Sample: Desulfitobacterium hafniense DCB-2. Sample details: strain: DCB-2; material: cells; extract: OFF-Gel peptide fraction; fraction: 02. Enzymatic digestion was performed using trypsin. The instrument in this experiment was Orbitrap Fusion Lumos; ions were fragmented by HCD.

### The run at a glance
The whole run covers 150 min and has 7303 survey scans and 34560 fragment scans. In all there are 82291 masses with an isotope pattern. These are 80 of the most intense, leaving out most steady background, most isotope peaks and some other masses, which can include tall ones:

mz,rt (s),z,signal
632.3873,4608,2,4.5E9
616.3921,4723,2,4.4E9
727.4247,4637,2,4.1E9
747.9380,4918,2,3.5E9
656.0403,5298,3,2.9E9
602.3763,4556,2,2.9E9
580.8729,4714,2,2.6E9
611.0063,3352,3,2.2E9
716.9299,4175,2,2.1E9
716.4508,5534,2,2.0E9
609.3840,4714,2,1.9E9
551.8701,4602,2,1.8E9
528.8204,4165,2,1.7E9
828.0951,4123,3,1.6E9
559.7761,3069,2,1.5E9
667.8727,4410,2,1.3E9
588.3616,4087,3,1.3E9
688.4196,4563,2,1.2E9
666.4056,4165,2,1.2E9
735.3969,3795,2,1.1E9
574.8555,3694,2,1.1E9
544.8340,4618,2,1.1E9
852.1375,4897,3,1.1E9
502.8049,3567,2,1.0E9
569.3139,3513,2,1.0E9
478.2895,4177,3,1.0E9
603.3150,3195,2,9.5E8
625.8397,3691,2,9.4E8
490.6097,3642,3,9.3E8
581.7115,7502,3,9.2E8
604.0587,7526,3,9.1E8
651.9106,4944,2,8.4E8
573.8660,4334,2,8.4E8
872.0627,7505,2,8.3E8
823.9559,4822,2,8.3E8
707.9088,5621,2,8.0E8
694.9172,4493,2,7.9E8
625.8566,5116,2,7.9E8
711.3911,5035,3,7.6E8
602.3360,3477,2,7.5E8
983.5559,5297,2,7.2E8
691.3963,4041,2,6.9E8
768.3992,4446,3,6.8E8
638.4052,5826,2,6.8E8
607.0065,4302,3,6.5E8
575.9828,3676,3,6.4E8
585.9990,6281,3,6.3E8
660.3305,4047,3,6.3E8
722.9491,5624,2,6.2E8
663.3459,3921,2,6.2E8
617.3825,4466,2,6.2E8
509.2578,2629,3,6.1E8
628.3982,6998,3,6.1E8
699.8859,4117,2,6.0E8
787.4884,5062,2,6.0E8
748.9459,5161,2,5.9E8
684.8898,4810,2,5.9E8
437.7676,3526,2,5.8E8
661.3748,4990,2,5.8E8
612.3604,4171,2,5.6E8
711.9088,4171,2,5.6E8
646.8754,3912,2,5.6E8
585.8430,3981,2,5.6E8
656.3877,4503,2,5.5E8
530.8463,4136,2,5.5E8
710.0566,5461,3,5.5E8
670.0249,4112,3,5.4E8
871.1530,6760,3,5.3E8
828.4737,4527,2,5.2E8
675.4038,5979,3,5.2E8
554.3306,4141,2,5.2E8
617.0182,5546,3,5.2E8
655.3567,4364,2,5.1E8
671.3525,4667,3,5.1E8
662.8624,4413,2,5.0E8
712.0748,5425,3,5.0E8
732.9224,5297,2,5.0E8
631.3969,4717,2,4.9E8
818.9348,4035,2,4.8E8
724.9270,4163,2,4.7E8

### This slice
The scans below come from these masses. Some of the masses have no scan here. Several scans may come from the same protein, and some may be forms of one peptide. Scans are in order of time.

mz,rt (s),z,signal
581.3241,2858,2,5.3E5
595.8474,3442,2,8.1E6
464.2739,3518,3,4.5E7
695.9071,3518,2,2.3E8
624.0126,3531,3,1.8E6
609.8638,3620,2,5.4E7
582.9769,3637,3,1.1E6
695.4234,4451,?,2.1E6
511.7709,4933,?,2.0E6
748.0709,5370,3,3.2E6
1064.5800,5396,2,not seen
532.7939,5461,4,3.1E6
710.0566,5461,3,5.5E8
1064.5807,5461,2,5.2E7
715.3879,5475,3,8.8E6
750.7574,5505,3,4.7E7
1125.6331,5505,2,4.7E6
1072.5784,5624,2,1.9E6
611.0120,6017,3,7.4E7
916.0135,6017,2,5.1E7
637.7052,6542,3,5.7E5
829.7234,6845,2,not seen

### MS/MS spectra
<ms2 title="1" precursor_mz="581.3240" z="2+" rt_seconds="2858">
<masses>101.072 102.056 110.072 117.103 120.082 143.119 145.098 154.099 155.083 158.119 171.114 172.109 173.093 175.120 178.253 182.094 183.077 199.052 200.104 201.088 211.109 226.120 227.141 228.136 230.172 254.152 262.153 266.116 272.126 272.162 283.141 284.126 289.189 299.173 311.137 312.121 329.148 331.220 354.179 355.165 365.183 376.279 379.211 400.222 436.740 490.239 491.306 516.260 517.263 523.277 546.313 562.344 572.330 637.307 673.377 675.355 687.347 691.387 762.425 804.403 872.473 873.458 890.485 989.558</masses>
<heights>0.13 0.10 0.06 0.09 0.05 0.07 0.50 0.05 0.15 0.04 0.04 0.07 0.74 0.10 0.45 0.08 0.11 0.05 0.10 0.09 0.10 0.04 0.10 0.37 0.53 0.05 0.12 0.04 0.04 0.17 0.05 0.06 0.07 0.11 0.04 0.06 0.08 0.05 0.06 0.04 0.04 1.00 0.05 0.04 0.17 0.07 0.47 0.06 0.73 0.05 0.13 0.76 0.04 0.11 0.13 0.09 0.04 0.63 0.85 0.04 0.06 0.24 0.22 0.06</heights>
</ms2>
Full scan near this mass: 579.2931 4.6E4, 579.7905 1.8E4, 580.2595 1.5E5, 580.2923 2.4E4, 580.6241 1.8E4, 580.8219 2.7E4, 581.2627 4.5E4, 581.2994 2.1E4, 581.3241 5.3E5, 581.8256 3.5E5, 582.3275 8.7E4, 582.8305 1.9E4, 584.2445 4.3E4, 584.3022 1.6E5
Likeliest peptide: TAVQAEADK(tmt)
ID confidence: 99%
From: Extracellular solute-binding protein family 3 (Dhaf_1043, B8FZM9)
Marked peaks:
101.072  immonium Q
102.056  immonium E
143.119  int AV-CO
145.098  a_2+
155.083  b_2-H2O+
171.114  int AV
172.109  int QA-CO
173.093  b_2+
183.077  int AE-H2O
200.104  int QA
201.088  int AE
228.136  int VQ
230.172  intact tag
254.152  b_3-H2O+
272.126  int AEA
272.162  b_3+
299.173  int AVQ
311.137  int QAE-H2O
329.148  int QAE
376.279  y_1+
400.222  b_4+
436.740  y_6-H2O++
491.306  y_2+
562.344  y_3+
673.377  y_4-H2O+
691.387  y_4+
762.425  y_5+
872.473  y_6-H2O+
873.458  y_6-NH3+
890.485  y_6+
989.558  y_7+

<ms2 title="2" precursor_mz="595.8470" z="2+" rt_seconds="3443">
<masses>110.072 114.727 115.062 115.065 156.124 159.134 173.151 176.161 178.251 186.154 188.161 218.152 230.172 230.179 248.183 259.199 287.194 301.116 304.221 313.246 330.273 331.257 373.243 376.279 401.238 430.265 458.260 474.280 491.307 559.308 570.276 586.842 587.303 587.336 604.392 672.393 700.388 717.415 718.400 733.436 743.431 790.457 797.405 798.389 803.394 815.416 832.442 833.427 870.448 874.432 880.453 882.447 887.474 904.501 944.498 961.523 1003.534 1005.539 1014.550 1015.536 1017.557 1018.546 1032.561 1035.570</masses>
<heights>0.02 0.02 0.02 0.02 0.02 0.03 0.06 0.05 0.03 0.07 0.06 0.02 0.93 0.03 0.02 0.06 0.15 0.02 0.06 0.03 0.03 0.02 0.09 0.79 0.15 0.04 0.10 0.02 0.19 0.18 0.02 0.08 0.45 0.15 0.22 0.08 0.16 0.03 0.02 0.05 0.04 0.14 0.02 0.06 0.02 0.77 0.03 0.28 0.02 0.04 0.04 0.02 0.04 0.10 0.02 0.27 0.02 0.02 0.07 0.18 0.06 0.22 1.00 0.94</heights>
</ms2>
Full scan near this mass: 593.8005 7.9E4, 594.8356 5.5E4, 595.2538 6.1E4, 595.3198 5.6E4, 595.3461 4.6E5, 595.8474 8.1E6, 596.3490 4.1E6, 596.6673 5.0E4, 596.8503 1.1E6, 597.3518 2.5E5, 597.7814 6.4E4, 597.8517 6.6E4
Likeliest peptide: (tmt)-GNGELDK(tmt)
ID confidence: 99%
From: Extracellular solute-binding protein family 3 (Dhaf_1043, B8FZM9)
Marked peaks:
230.172  intact tag
259.199  a_1+
287.194  b_1+
301.116  int NGE
373.243  a_2+
376.279  y_1+
401.238  b_2+
430.265  a_3+
458.260  b_3+
474.280  y_2-NH3+
491.307  y_2+
559.308  a_4+
570.276  b_4-NH3+
586.842  p-H2O++
587.303  b_4+
587.336  p-NH3++
604.392  y_3+
672.393  a_5+
700.388  b_5+
733.436  y_4+
790.457  y_5+
797.405  b_6-H2O+
798.389  b_6-NH3+
815.416  b_6+
887.474  y_6-NH3+
904.501  y_6+

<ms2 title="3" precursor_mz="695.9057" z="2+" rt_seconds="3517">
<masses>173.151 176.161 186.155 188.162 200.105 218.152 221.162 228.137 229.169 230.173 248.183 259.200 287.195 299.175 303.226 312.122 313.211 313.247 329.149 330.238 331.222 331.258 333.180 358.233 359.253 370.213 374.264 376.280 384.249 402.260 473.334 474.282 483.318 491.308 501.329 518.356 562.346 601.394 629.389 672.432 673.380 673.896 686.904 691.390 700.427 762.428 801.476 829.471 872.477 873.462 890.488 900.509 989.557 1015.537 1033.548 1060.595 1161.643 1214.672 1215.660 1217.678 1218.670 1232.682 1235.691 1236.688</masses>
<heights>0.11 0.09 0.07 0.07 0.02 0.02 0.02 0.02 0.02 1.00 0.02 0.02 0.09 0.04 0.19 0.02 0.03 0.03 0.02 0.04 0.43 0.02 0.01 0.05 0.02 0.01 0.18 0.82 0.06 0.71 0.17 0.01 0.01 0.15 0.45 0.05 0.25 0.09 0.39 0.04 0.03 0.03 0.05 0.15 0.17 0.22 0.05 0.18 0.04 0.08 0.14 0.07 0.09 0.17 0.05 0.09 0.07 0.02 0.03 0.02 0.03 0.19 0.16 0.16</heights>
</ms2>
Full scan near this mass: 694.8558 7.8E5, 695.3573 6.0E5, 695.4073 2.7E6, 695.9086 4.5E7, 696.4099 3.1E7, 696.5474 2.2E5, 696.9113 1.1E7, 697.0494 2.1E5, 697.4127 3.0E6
Against scan 1, the neutral mass is about 229.16 Da heavier. Shared peaks include scan 1's y_1+, y_2+, y_3+, y_4+, y_5+, y_6+ and y_7+. Shifted by that mass: scan 1's b_2+ to 402.260, b_3+ to 501.329, b_4+ to 629.389.
Likeliest peptide: (tmt)-TAVQAEADK(tmt)
ID confidence: 99%
From: Extracellular solute-binding protein family 3 (Dhaf_1043, B8FZM9)
Marked peaks:
200.105  int QA
228.137  int VQ
230.173  intact tag
299.175  int AVQ
303.226  a_1+
329.149  int QAE
331.222  b_1+
359.253  y_1-NH3+
370.213  int AVQA
374.264  a_2+
376.280  y_1+
384.249  b_2-H2O+
402.260  b_2+
473.334  a_3+
474.282  y_2-NH3+
483.318  b_3-H2O+
491.308  y_2+
501.329  b_3+
562.346  y_3+
601.394  a_4+
629.389  b_4+
672.432  a_5+
673.380  y_4-H2O+
686.904  p-H2O++
691.390  y_4+
700.427  b_5+
762.428  y_5+
801.476  a_6+
829.471  b_6+
872.477  y_6-H2O+
873.462  y_6-NH3+
890.488  y_6+
900.509  b_7+
989.557  y_7+
1015.537  b_8+
1060.595  y_8+

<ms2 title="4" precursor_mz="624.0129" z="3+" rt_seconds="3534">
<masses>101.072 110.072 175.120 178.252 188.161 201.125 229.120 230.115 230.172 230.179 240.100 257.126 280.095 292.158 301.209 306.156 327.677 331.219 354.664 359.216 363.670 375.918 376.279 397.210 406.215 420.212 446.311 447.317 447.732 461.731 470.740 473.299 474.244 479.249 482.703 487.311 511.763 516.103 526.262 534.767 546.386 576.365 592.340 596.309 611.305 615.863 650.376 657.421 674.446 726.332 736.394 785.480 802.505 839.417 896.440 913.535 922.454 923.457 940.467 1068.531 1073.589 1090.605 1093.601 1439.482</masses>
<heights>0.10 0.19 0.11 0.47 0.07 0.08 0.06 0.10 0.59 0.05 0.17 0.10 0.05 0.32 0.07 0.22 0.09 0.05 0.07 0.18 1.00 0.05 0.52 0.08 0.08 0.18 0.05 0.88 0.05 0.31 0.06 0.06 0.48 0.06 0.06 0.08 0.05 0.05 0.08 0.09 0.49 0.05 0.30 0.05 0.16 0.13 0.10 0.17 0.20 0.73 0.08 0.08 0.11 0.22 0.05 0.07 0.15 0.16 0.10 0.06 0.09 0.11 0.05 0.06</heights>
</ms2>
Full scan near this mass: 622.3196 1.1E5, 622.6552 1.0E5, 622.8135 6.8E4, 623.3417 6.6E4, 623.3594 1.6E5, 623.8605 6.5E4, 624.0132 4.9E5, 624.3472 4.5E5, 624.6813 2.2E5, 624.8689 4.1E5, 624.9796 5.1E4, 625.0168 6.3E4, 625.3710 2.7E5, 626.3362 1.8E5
Likeliest peptide: (tmt)-EDHDLTQQQVAK(tmt)
ID confidence: 99%
From: Transcriptional regulator, XRE family (Dhaf_0513, B8FUT4)
Marked peaks:
101.072  immonium Q
110.072  immonium H
201.125  int DL-CO
229.120  int DL
230.115  int TQ
230.172  intact tag
257.126  int QQ
306.156  b_3++
331.219  a_1+
354.664  b_4-H2O++
359.216  b_1+
363.670  b_4++
376.279  y_1+
420.212  b_5++
447.317  y_2+
461.731  b_6-H2O++
470.740  b_6++
474.244  b_2+
534.767  b_7++
546.386  y_3+
611.305  b_3+
657.421  y_4-NH3+
674.446  y_4+
726.332  b_4+
785.480  y_5-NH3+
802.505  y_5+
839.417  b_5+
913.535  y_6-NH3+
922.454  b_6-H2O+
923.457  b_6-H2O+ isotope
940.467  b_6+
1068.531  b_7+

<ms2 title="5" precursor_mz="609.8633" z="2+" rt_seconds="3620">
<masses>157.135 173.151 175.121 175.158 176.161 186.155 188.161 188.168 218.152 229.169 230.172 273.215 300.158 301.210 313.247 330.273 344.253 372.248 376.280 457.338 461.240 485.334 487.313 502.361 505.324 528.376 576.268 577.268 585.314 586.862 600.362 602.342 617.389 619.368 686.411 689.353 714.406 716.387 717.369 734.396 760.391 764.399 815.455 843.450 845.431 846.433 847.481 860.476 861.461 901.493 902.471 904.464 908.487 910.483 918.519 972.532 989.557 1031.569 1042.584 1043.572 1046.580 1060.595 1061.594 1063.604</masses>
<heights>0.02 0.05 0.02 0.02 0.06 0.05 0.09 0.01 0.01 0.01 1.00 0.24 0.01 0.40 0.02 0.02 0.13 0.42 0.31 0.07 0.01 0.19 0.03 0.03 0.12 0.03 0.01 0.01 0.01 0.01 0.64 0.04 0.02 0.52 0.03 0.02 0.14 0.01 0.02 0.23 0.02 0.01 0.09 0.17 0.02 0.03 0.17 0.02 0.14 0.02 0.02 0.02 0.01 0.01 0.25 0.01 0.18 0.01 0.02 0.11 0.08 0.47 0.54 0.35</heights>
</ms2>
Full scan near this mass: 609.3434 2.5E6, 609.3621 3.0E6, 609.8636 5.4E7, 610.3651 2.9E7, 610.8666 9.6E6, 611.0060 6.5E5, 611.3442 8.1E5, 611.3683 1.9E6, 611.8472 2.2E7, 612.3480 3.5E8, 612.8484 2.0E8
Likeliest peptide: (tmt)-AALDNEK(tmt)
ID confidence: 99%
From: Rubrerythrin (Dhaf_2304, B8FTA1)
Marked peaks:
230.172  intact tag
273.215  a_1+
300.158  int ALD
301.210  b_1+
344.253  a_2+
372.248  b_2+
376.280  y_1+
457.338  a_3+
485.334  b_3+
487.313  y_2-H2O+
505.324  y_2+
600.362  b_4+
602.342  y_3-NH3+
619.368  y_3+
686.411  a_5+
714.406  b_5+
716.387  y_4-H2O+
717.369  y_4-NH3+
734.396  y_4+
815.455  a_6+
843.450  b_6+
847.481  y_5+
901.493  y_6-NH3+
918.519  y_6+

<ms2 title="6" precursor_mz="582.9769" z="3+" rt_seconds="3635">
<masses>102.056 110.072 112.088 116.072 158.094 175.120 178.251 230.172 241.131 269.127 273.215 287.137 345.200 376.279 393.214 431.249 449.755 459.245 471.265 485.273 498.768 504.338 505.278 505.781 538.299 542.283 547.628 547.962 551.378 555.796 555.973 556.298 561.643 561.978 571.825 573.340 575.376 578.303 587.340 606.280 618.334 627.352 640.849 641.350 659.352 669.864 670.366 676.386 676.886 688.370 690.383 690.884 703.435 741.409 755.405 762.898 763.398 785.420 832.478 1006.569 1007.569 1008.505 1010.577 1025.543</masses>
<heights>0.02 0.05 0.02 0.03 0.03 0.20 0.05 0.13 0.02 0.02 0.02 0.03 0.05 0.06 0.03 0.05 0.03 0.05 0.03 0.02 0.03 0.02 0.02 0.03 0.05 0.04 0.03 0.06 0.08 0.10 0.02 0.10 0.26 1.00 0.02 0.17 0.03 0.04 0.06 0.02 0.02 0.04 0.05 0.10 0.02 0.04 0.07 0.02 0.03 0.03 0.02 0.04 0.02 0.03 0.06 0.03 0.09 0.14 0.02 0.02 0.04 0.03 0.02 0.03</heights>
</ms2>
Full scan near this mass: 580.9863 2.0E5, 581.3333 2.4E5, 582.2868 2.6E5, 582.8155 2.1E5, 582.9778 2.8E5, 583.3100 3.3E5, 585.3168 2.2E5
Likeliest peptide: (tmt)-DNM(ox)VTRPDGLVQ(deam)R
ID confidence: 99%
From: Protein translocase subunit SecA (secA, Q24MT3)
Marked peaks:
112.088  immonium R-NH3
158.094  y_1-NH3+
175.120  y_1+
230.172  intact tag
287.137  y_2-NH3+
345.200  b_1+
393.214  y_7++
431.249  a_2+
459.245  b_2+
471.265  y_8++
542.283  b_3-CH4SO+
561.643  p-CH4SO+++
573.340  y_5+
606.280  b_3+
641.350  b_4-CH4SO+
688.370  y_6+
785.420  y_7+
1025.543  y_9-NH3+

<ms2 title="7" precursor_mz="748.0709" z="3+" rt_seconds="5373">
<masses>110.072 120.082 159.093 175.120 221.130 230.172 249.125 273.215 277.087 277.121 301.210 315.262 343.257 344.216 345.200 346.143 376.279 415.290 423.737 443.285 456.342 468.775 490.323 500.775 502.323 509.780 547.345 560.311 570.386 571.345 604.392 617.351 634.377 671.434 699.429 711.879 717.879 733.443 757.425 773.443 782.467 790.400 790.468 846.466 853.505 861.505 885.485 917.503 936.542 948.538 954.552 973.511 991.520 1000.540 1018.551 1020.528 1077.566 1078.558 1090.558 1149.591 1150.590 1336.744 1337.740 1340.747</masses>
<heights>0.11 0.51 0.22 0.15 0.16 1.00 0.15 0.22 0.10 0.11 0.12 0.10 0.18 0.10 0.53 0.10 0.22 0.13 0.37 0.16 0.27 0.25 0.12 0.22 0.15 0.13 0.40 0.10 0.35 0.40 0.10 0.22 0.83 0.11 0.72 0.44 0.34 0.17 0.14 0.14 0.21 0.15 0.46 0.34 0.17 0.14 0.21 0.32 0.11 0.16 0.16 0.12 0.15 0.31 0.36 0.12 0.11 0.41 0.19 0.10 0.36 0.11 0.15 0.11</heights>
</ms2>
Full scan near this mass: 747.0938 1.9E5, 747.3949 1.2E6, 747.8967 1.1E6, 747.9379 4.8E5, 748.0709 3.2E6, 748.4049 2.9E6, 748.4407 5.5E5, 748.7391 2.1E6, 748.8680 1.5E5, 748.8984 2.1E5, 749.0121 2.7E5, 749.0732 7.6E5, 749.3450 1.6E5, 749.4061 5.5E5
Likeliest peptide: (tmt)-ILNEM(ox)ATFESAGVSGK(tmt)N
ID confidence: 99%
From: Nicotinate-nucleotide--dimethylbenzimidazole phosphoribosyltransferase (cobT, B8G2F3)
Marked peaks:
120.082  immonium F
221.130  int TF-CO
230.172  intact tag
249.125  int TF
277.087  int EM(ox)
277.121  int FE
315.262  a_1+
343.257  b_1+
415.290  int GK(tmt)
456.342  b_2+
490.323  y_2+
502.323  int SGK(tmt)
547.345  y_3+
570.386  b_3+
617.351  y_4-NH3+
634.377  y_4+
671.434  a_4+
699.429  b_4+
733.443  y_5+
773.443  y_6-NH3+
782.467  b_5-CH4SO+
790.468  y_6+
846.466  b_5+
853.505  b_6-CH4SO+
861.505  y_7+
917.503  b_6+
948.538  y_8+
954.552  b_7-CH4SO+
1000.540  b_7-H2O+
1018.551  b_7+

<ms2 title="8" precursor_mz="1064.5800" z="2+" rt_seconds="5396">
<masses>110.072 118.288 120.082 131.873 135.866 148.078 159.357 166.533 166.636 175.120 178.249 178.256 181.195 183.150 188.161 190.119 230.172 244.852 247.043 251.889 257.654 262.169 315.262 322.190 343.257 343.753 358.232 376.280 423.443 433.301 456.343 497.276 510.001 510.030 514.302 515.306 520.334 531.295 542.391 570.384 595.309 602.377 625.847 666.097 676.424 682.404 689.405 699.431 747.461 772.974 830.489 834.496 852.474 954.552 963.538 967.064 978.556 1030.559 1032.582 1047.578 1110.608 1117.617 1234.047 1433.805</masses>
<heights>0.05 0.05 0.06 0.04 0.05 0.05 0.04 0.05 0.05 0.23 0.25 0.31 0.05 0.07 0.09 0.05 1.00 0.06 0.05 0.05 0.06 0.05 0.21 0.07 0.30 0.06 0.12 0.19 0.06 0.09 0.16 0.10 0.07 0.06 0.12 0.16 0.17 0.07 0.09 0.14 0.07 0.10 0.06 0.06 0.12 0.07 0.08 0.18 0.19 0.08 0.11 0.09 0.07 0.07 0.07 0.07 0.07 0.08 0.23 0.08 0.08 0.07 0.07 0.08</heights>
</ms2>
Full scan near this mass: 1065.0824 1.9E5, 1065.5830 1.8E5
Against scan 7, this peptide measures about 114.05 Da lighter. Shared peaks include that scan's b_1+, b_2+, b_3+ and b_4+. Moved by the same mass: that scan's y_2+ to 376.280 (y_1+ here), y_3+ to 433.301 (y_2+ here), y_4+ to 520.334 (y_3+ here), y_6+ to 676.424 (y_5+ here), y_7+ to 747.461 (y_6+ here).
Likeliest peptide: (tmt)-ILNEM(ox)ATFESAGVSGK(tmt)
ID confidence: 99%
From: Nicotinate-nucleotide--dimethylbenzimidazole phosphoribosyltransferase (cobT, B8G2F3)
Marked peaks:
120.082  immonium F
230.172  intact tag
315.262  a_1+
343.257  b_1+
376.280  y_1+
433.301  y_2+
456.343  b_2+
520.334  y_3+
542.391  a_3+
570.384  b_3+
602.377  y_4-NH3+
676.424  y_5+
682.404  b_4-NH3+
699.431  b_4+
747.461  y_6+
834.496  y_7+
954.552  b_7-CH4SO+
963.538  y_8+
1032.582  p-CH4SO++
1110.608  y_9+

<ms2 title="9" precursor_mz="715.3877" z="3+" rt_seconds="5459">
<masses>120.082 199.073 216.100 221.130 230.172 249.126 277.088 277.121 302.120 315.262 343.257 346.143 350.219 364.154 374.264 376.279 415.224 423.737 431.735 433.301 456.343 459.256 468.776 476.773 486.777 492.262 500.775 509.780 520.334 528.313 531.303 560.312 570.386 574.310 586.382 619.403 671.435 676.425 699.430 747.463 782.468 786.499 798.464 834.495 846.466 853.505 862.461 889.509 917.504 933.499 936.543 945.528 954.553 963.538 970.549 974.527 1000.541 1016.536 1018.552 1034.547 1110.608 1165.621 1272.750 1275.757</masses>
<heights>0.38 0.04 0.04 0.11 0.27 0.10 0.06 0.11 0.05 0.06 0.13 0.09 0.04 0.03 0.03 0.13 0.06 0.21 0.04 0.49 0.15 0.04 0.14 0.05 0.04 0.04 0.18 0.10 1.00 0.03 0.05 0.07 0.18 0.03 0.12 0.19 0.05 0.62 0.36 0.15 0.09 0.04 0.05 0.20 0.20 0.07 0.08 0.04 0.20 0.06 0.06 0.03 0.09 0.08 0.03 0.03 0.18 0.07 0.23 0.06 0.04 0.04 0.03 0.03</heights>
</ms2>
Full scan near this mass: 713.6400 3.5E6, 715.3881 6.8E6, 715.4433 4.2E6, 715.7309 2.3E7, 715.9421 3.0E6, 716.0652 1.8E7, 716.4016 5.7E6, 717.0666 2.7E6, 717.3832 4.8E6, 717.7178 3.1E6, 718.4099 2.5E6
Relative to scan 8, the neutral mass is about 16.00 Da heavier. Recurring here: that scan's y_1+, y_2+, y_3+, y_5+, y_6+, y_7+, y_8+ and y_9+.
Likeliest peptide: (tmt)-ILNEM(diox)ATFESAGVSGK(tmt)
ID confidence: 90%
From: Nicotinate-nucleotide--dimethylbenzimidazole phosphoribosyltransferase (cobT, B8G2F3)
Marked peaks:
120.082  immonium F
216.100  int SAG
221.130  int TF-CO
230.172  intact tag
249.126  int TF
277.121  int FE
315.262  a_1+
343.257  b_1+
346.143  int FES-H2O
364.154  int FES
376.279  y_1+
433.301  y_2+
456.343  b_2+
520.334  y_3+
570.386  b_3+
619.403  y_4+
671.435  a_4+
676.425  y_5+
699.430  b_4+
747.463  y_6+
834.495  y_7+
862.461  b_5+
933.499  b_6+
945.528  y_8-H2O+
963.538  y_8+
1016.536  b_7-H2O+
1034.547  b_7+
1110.608  y_9+

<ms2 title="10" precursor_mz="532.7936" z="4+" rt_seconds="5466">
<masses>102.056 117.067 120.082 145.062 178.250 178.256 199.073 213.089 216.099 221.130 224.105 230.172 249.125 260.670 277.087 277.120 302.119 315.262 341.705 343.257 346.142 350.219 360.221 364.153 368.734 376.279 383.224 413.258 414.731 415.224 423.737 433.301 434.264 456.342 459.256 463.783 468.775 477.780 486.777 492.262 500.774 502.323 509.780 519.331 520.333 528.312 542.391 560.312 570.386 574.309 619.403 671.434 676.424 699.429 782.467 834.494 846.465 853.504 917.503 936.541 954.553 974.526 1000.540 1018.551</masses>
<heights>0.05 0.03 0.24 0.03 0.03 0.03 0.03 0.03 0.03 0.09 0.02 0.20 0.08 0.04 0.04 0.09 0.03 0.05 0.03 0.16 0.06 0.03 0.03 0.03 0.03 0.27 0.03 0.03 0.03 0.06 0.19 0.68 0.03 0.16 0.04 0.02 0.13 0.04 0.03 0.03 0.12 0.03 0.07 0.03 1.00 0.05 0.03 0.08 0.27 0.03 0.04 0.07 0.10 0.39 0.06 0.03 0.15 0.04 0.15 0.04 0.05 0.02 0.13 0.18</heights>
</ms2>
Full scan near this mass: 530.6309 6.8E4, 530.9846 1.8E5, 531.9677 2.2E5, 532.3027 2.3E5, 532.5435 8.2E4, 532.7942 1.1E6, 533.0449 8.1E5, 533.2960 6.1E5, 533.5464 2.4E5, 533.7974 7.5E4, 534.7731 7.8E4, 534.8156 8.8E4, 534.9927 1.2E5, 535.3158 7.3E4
The same neutral mass as scan 8, in a different charge state. Recurring here: scan 8's b_2+, b_3+, b_4+, y_1+, y_2+, y_3+, y_5+ and y_7+.
Likeliest peptide: (tmt)-ILNEM(ox)ATFESAGVSGK(tmt)
ID confidence: 99%
From: Nicotinate-nucleotide--dimethylbenzimidazole phosphoribosyltransferase (cobT, B8G2F3)
Marked peaks:
102.056  immonium E
117.067  int SG-CO
120.082  immonium F
145.062  int SG
216.099  int SAG
221.130  int TF-CO
230.172  intact tag
249.125  int TF
260.670  y_3++
277.087  int EM(ox)
277.120  int FE
315.262  a_1+
343.257  b_1+
346.142  int FES-H2O
364.153  int FES
376.279  y_1+
433.301  y_2+
456.342  b_2+
502.323  y_3-H2O+
520.333  y_3+
542.391  a_3+
570.386  b_3+
619.403  y_4+
671.434  a_4+
676.424  y_5+
699.429  b_4+
782.467  b_5-CH4SO+
834.494  y_7+
846.465  b_5+
853.504  b_6-CH4SO+
917.503  b_6+
954.553  b_7-CH4SO+
1000.540  b_7-H2O+
1018.551  b_7+

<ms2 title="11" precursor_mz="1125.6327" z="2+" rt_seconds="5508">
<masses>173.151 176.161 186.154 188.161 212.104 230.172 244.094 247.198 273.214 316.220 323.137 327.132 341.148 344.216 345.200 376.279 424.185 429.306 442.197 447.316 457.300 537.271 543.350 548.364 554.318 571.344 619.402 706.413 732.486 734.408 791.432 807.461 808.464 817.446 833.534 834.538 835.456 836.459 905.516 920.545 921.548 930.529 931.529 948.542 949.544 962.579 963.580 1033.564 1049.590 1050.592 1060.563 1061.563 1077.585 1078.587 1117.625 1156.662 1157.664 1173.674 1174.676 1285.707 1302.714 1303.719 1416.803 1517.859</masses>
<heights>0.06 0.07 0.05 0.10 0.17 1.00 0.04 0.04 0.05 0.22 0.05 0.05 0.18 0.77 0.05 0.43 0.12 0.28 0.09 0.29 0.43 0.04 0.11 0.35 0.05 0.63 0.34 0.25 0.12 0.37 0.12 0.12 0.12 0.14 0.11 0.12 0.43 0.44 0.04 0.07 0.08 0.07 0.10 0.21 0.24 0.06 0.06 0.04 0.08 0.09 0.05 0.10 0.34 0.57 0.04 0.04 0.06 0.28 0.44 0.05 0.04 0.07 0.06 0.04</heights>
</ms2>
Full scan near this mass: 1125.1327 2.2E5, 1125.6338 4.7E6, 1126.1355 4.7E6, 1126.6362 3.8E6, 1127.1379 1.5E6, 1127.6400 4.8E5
Likeliest peptide: (tmt)-NLNYTLEPNETLATAK(tmt)
ID confidence: 99%
From: Rubrerythrin (Dhaf_2304, B8FTA1)
Marked peaks:
212.104  int PN
230.172  intact tag
244.094  int NE
316.220  a_1+
323.137  int EPN-H2O
341.148  int EPN
344.216  b_1+
376.279  y_1+
429.306  a_2+
442.197  int PNET
447.316  y_2+
457.300  b_2+
543.350  a_3+
548.364  y_3+
554.318  b_3-NH3+
571.344  b_3+
619.402  y_4+
706.413  a_4+
732.486  y_5+
734.408  b_4+
807.461  a_5+
808.464  a_5+ isotope
817.446  b_5-H2O+
833.534  y_6+
834.538  y_6+ isotope
835.456  b_5+
836.459  b_5+ isotope
920.545  a_6+
921.548  a_6+ isotope
930.529  b_6-H2O+
948.542  b_6+
949.544  b_6+ isotope
962.579  y_7+
963.580  y_7+ isotope
1049.590  a_7+
1050.592  a_7+ isotope
1060.563  b_7-NH3+
1077.585  b_7+
1173.674  y_9+
1302.714  y_10+

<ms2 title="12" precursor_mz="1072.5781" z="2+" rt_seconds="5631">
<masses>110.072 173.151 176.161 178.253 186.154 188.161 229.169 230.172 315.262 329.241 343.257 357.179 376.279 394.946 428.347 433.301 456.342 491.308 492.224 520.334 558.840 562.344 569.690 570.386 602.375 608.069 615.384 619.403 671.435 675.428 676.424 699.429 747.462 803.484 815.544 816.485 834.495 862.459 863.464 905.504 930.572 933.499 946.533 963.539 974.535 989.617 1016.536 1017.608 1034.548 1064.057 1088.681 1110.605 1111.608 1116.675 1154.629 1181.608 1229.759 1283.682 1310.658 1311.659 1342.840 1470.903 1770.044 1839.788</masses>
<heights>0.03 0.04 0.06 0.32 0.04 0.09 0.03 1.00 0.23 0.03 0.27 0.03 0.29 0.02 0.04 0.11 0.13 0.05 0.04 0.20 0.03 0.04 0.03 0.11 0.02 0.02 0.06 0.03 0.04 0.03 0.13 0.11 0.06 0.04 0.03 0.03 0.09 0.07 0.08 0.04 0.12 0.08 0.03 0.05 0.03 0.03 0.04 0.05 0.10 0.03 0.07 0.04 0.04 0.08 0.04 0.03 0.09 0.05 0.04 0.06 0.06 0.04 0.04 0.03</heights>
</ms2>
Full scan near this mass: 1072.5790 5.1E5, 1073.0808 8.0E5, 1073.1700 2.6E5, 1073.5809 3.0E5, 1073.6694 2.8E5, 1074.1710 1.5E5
The same neutral mass as scan 9, at another charge, but 3 min later. The peaks in common include scan 9's y_2+, y_3+, y_4+, y_5+, y_6+, y_7+, y_8+ and y_9+.
Likeliest peptide: (tmt)-ILNEM(diox)ATFESAGVSGK(tmt)
ID confidence: 90%
From: Nicotinate-nucleotide--dimethylbenzimidazole phosphoribosyltransferase (cobT, B8G2F3)
Marked peaks:
230.172  intact tag
315.262  a_1+
343.257  b_1+
357.179  int LNE
376.279  y_1+
428.347  a_2+
433.301  y_2+
456.342  b_2+
520.334  y_3+
570.386  b_3+
602.375  y_4-NH3+
619.403  y_4+
671.435  a_4+
676.424  y_5+
699.429  b_4+
747.462  y_6+
816.485  y_7-H2O+
834.495  y_7+
862.459  b_5+
863.464  b_5+ isotope
905.504  a_6+
933.499  b_6+
963.539  y_8+
1016.536  b_7-H2O+
1034.548  b_7+
1064.057  p-NH3++
1110.605  y_9+
1111.608  y_9+ isotope
1181.608  b_8+
1310.658  b_9+
1311.659  b_9+ isotope

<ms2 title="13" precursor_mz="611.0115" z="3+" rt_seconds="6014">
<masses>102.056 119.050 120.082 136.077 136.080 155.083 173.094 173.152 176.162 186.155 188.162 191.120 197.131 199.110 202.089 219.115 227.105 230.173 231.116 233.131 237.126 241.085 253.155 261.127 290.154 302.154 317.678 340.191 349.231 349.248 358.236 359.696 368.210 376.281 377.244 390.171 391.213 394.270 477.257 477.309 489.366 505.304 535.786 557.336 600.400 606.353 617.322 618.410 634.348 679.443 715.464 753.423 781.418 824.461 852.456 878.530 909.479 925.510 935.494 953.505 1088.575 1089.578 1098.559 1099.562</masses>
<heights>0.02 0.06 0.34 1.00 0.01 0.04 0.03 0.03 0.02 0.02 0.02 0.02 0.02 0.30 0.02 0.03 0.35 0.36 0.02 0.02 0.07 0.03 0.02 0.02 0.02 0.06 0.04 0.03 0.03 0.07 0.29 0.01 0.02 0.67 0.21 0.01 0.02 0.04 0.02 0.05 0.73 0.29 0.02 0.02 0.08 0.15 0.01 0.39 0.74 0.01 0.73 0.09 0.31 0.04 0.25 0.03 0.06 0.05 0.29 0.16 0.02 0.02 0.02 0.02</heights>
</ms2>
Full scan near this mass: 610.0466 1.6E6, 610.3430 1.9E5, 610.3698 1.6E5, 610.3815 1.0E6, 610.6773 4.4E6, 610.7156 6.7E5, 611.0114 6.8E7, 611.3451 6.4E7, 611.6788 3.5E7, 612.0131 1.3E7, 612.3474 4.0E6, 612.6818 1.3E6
Likeliest peptide: (tmt)-FQEFATYPEIK(tmt)
ID confidence: 99%
From: Extracellular solute-binding protein family 3 (Dhaf_1043, B8FZM9)
Marked peaks:
102.056  immonium E
120.082  immonium F
136.077  immonium Y
155.083  int AT-H2O
173.094  int AT
191.120  int FA-CO
199.110  int PE-CO
219.115  int FA
227.105  int PE
230.173  intact tag
233.131  int YP-CO
261.127  int YP
340.191  int PEI
349.231  y_4-H2O++
349.248  a_1+
358.236  y_4++
376.281  y_1+
377.244  b_1+
390.171  int YPE
477.309  a_2+
489.366  y_2+
505.304  b_2+
600.400  y_3-H2O+
606.353  a_3+
617.322  b_3-NH3+
618.410  y_3+
634.348  b_3+
715.464  y_4+
753.423  a_4+
781.418  b_4+
824.461  a_5+
852.456  b_5+
878.530  y_5+
925.510  a_6+
935.494  b_6-H2O+
953.505  b_6+
1098.559  b_7-H2O+
1099.562  b_7-H2O+ isotope

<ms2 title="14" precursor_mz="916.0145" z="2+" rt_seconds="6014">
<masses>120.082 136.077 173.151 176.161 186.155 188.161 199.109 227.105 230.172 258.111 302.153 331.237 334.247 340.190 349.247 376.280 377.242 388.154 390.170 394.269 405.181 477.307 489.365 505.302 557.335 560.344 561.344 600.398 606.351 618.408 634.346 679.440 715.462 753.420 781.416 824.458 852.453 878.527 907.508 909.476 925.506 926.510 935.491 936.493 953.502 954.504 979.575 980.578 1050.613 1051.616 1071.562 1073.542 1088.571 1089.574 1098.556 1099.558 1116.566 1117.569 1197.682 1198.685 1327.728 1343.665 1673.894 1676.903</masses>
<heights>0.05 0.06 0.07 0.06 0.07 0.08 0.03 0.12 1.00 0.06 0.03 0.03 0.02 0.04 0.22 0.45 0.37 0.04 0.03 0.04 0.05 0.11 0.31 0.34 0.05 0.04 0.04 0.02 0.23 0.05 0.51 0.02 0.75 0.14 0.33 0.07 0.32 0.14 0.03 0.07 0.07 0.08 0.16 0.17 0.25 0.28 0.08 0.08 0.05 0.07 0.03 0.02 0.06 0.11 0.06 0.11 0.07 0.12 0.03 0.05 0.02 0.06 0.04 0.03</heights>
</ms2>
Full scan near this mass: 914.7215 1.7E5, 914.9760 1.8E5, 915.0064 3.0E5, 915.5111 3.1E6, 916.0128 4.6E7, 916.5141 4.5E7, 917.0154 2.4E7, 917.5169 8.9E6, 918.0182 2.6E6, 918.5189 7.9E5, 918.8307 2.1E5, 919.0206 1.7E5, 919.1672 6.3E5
The same neutral mass as scan 13, at another charge and at about the same time. Recurring here: scan 13's b_4+, b_5+, b_6+, y_1+, y_2+, y_3+, y_4+ and y_5+.
Likeliest peptide: (tmt)-FQEFATYPEIK(tmt)
ID confidence: 99%
From: Extracellular solute-binding protein family 3 (Dhaf_1043, B8FZM9)
Marked peaks:
120.082  immonium F
136.077  immonium Y
199.109  int PE-CO
227.105  int PE
230.172  intact tag
258.111  int QE
340.190  int PEI
349.247  a_1+
376.280  y_1+
377.242  b_1+
390.170  int YPE
405.181  int QEF
477.307  a_2+
489.365  y_2+
505.302  b_2+
600.398  y_3-H2O+
606.351  a_3+
618.408  y_3+
634.346  b_3+
715.462  y_4+
753.420  a_4+
781.416  b_4+
824.458  a_5+
852.453  b_5+
878.527  y_5+
907.508  p-NH3++
925.506  a_6+
926.510  a_6+ isotope
935.491  b_6-H2O+
936.493  b_6-H2O+ isotope
953.502  b_6+
954.504  b_6+ isotope
979.575  y_6+
980.578  y_6+ isotope
1050.613  y_7+
1088.571  a_7+
1098.556  b_7-H2O+
1116.566  b_7+
1197.682  y_8+

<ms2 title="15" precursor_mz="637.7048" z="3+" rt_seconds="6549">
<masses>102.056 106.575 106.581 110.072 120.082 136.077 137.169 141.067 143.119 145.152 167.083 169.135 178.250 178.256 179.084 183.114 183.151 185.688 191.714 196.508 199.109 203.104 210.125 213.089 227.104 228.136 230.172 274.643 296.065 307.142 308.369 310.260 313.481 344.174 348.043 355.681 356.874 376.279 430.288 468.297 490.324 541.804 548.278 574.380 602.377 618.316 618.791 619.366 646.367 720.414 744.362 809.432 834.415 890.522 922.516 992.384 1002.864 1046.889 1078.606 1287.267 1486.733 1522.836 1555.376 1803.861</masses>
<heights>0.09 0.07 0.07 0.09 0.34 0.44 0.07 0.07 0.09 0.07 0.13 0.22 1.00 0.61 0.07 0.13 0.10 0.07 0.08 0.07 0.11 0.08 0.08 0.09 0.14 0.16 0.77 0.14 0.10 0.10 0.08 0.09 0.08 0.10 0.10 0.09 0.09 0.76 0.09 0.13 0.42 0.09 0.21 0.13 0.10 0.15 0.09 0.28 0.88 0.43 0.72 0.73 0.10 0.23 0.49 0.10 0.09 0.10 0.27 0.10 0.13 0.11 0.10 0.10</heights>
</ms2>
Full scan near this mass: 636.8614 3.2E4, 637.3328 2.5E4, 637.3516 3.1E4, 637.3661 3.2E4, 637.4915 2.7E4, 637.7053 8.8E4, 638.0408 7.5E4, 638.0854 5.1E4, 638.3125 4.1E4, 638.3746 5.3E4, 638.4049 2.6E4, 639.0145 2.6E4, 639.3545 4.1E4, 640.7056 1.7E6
Likeliest peptide: (tmt)-TSIDYLVGLTENK(tmt)
ID confidence: 99%
From: Transcriptional regulator, XRE family (Dhaf_0513, B8FUT4)
Marked peaks:
102.056  immonium E
136.077  immonium Y
230.172  intact tag
376.279  y_1+
490.324  y_2+
619.366  y_3+
646.367  b_4+
720.414  y_4+
809.432  b_5+
890.522  y_6+
922.516  b_6+
1078.606  b_8+

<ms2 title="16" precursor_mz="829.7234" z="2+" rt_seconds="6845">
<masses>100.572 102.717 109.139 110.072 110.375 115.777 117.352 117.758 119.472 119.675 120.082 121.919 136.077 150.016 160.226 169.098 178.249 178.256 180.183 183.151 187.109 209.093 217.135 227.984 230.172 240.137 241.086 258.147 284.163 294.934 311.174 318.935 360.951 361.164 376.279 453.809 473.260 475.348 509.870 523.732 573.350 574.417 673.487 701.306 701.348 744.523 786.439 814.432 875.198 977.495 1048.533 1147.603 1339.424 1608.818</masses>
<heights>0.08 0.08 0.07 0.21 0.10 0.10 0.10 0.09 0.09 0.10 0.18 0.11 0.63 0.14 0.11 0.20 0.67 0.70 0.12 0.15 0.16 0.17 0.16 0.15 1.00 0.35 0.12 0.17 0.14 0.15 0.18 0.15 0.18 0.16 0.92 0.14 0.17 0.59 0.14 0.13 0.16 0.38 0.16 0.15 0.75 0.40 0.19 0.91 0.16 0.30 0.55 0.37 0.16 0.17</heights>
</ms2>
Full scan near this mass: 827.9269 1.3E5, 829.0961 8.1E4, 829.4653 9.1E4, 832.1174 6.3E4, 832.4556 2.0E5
Likeliest peptide: none found

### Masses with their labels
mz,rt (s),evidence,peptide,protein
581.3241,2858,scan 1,TAVQAEADK(tmt),Extracellular solute-binding protein family 3 (B8FZM9)
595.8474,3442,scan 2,(tmt)-GNGELDK(tmt),Extracellular solute-binding protein family 3 (B8FZM9)
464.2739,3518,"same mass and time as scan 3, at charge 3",(tmt)-TAVQAEADK(tmt),Extracellular solute-binding protein family 3 (B8FZM9)
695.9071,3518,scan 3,(tmt)-TAVQAEADK(tmt),Extracellular solute-binding protein family 3 (B8FZM9)
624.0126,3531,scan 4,(tmt)-EDHDLTQQQVAK(tmt),"Transcriptional regulator, XRE family (B8FUT4)"
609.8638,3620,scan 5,(tmt)-AALDNEK(tmt),Rubrerythrin (B8FTA1)
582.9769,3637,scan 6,(tmt)-DNM(ox)VTRPDGLVQ(deam)R,secA
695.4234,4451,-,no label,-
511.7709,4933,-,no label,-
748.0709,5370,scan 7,(tmt)-ILNEM(ox)ATFESAGVSGK(tmt)N,cobT
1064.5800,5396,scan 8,(tmt)-ILNEM(ox)ATFESAGVSGK(tmt),cobT
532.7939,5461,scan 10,(tmt)-ILNEM(ox)ATFESAGVSGK(tmt),cobT
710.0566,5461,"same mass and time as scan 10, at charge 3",(tmt)-ILNEM(ox)ATFESAGVSGK(tmt),cobT
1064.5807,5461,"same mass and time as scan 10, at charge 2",(tmt)-ILNEM(ox)ATFESAGVSGK(tmt),cobT
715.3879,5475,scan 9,(tmt)-ILNEM(diox)ATFESAGVSGK(tmt),cobT
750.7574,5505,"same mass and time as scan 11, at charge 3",(tmt)-NLNYTLEPNETLATAK(tmt),Rubrerythrin (B8FTA1)
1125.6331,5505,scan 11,(tmt)-NLNYTLEPNETLATAK(tmt),Rubrerythrin (B8FTA1)
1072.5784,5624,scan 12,(tmt)-ILNEM(diox)ATFESAGVSGK(tmt),cobT
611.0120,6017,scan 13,(tmt)-FQEFATYPEIK(tmt),Extracellular solute-binding protein family 3 (B8FZM9)
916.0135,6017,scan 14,(tmt)-FQEFATYPEIK(tmt),Extracellular solute-binding protein family 3 (B8FZM9)
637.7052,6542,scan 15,(tmt)-TSIDYLVGLTENK(tmt),"Transcriptional regulator, XRE family (B8FUT4)"
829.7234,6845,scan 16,no label,-

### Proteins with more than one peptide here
- Scans 1, 2, 3, 13 and 14: 3 peptides of Extracellular solute-binding protein family 3 (Dhaf_1043, B8FZM9). These scans cover residues 178-186, 193-203 and 265-271 of its 278 residues.
- Scans 4 and 15: 2 peptides of Transcriptional regulator, XRE family (Dhaf_0513, B8FUT4). These scans cover residues 10-21 and 54-66 of its 70 residues.
- Scans 5 and 11: 2 peptides of Rubrerythrin (Dhaf_2304, B8FTA1). These scans cover residues 54-69 and 94-100 of its 161 residues.
- Scans 7, 8, 9, 10 and 12: 2 peptides of Nicotinate-nucleotide--dimethylbenzimidazole phosphoribosyltransferase (cobT, B8G2F3). These scans cover residues 352-368 of its 368 residues.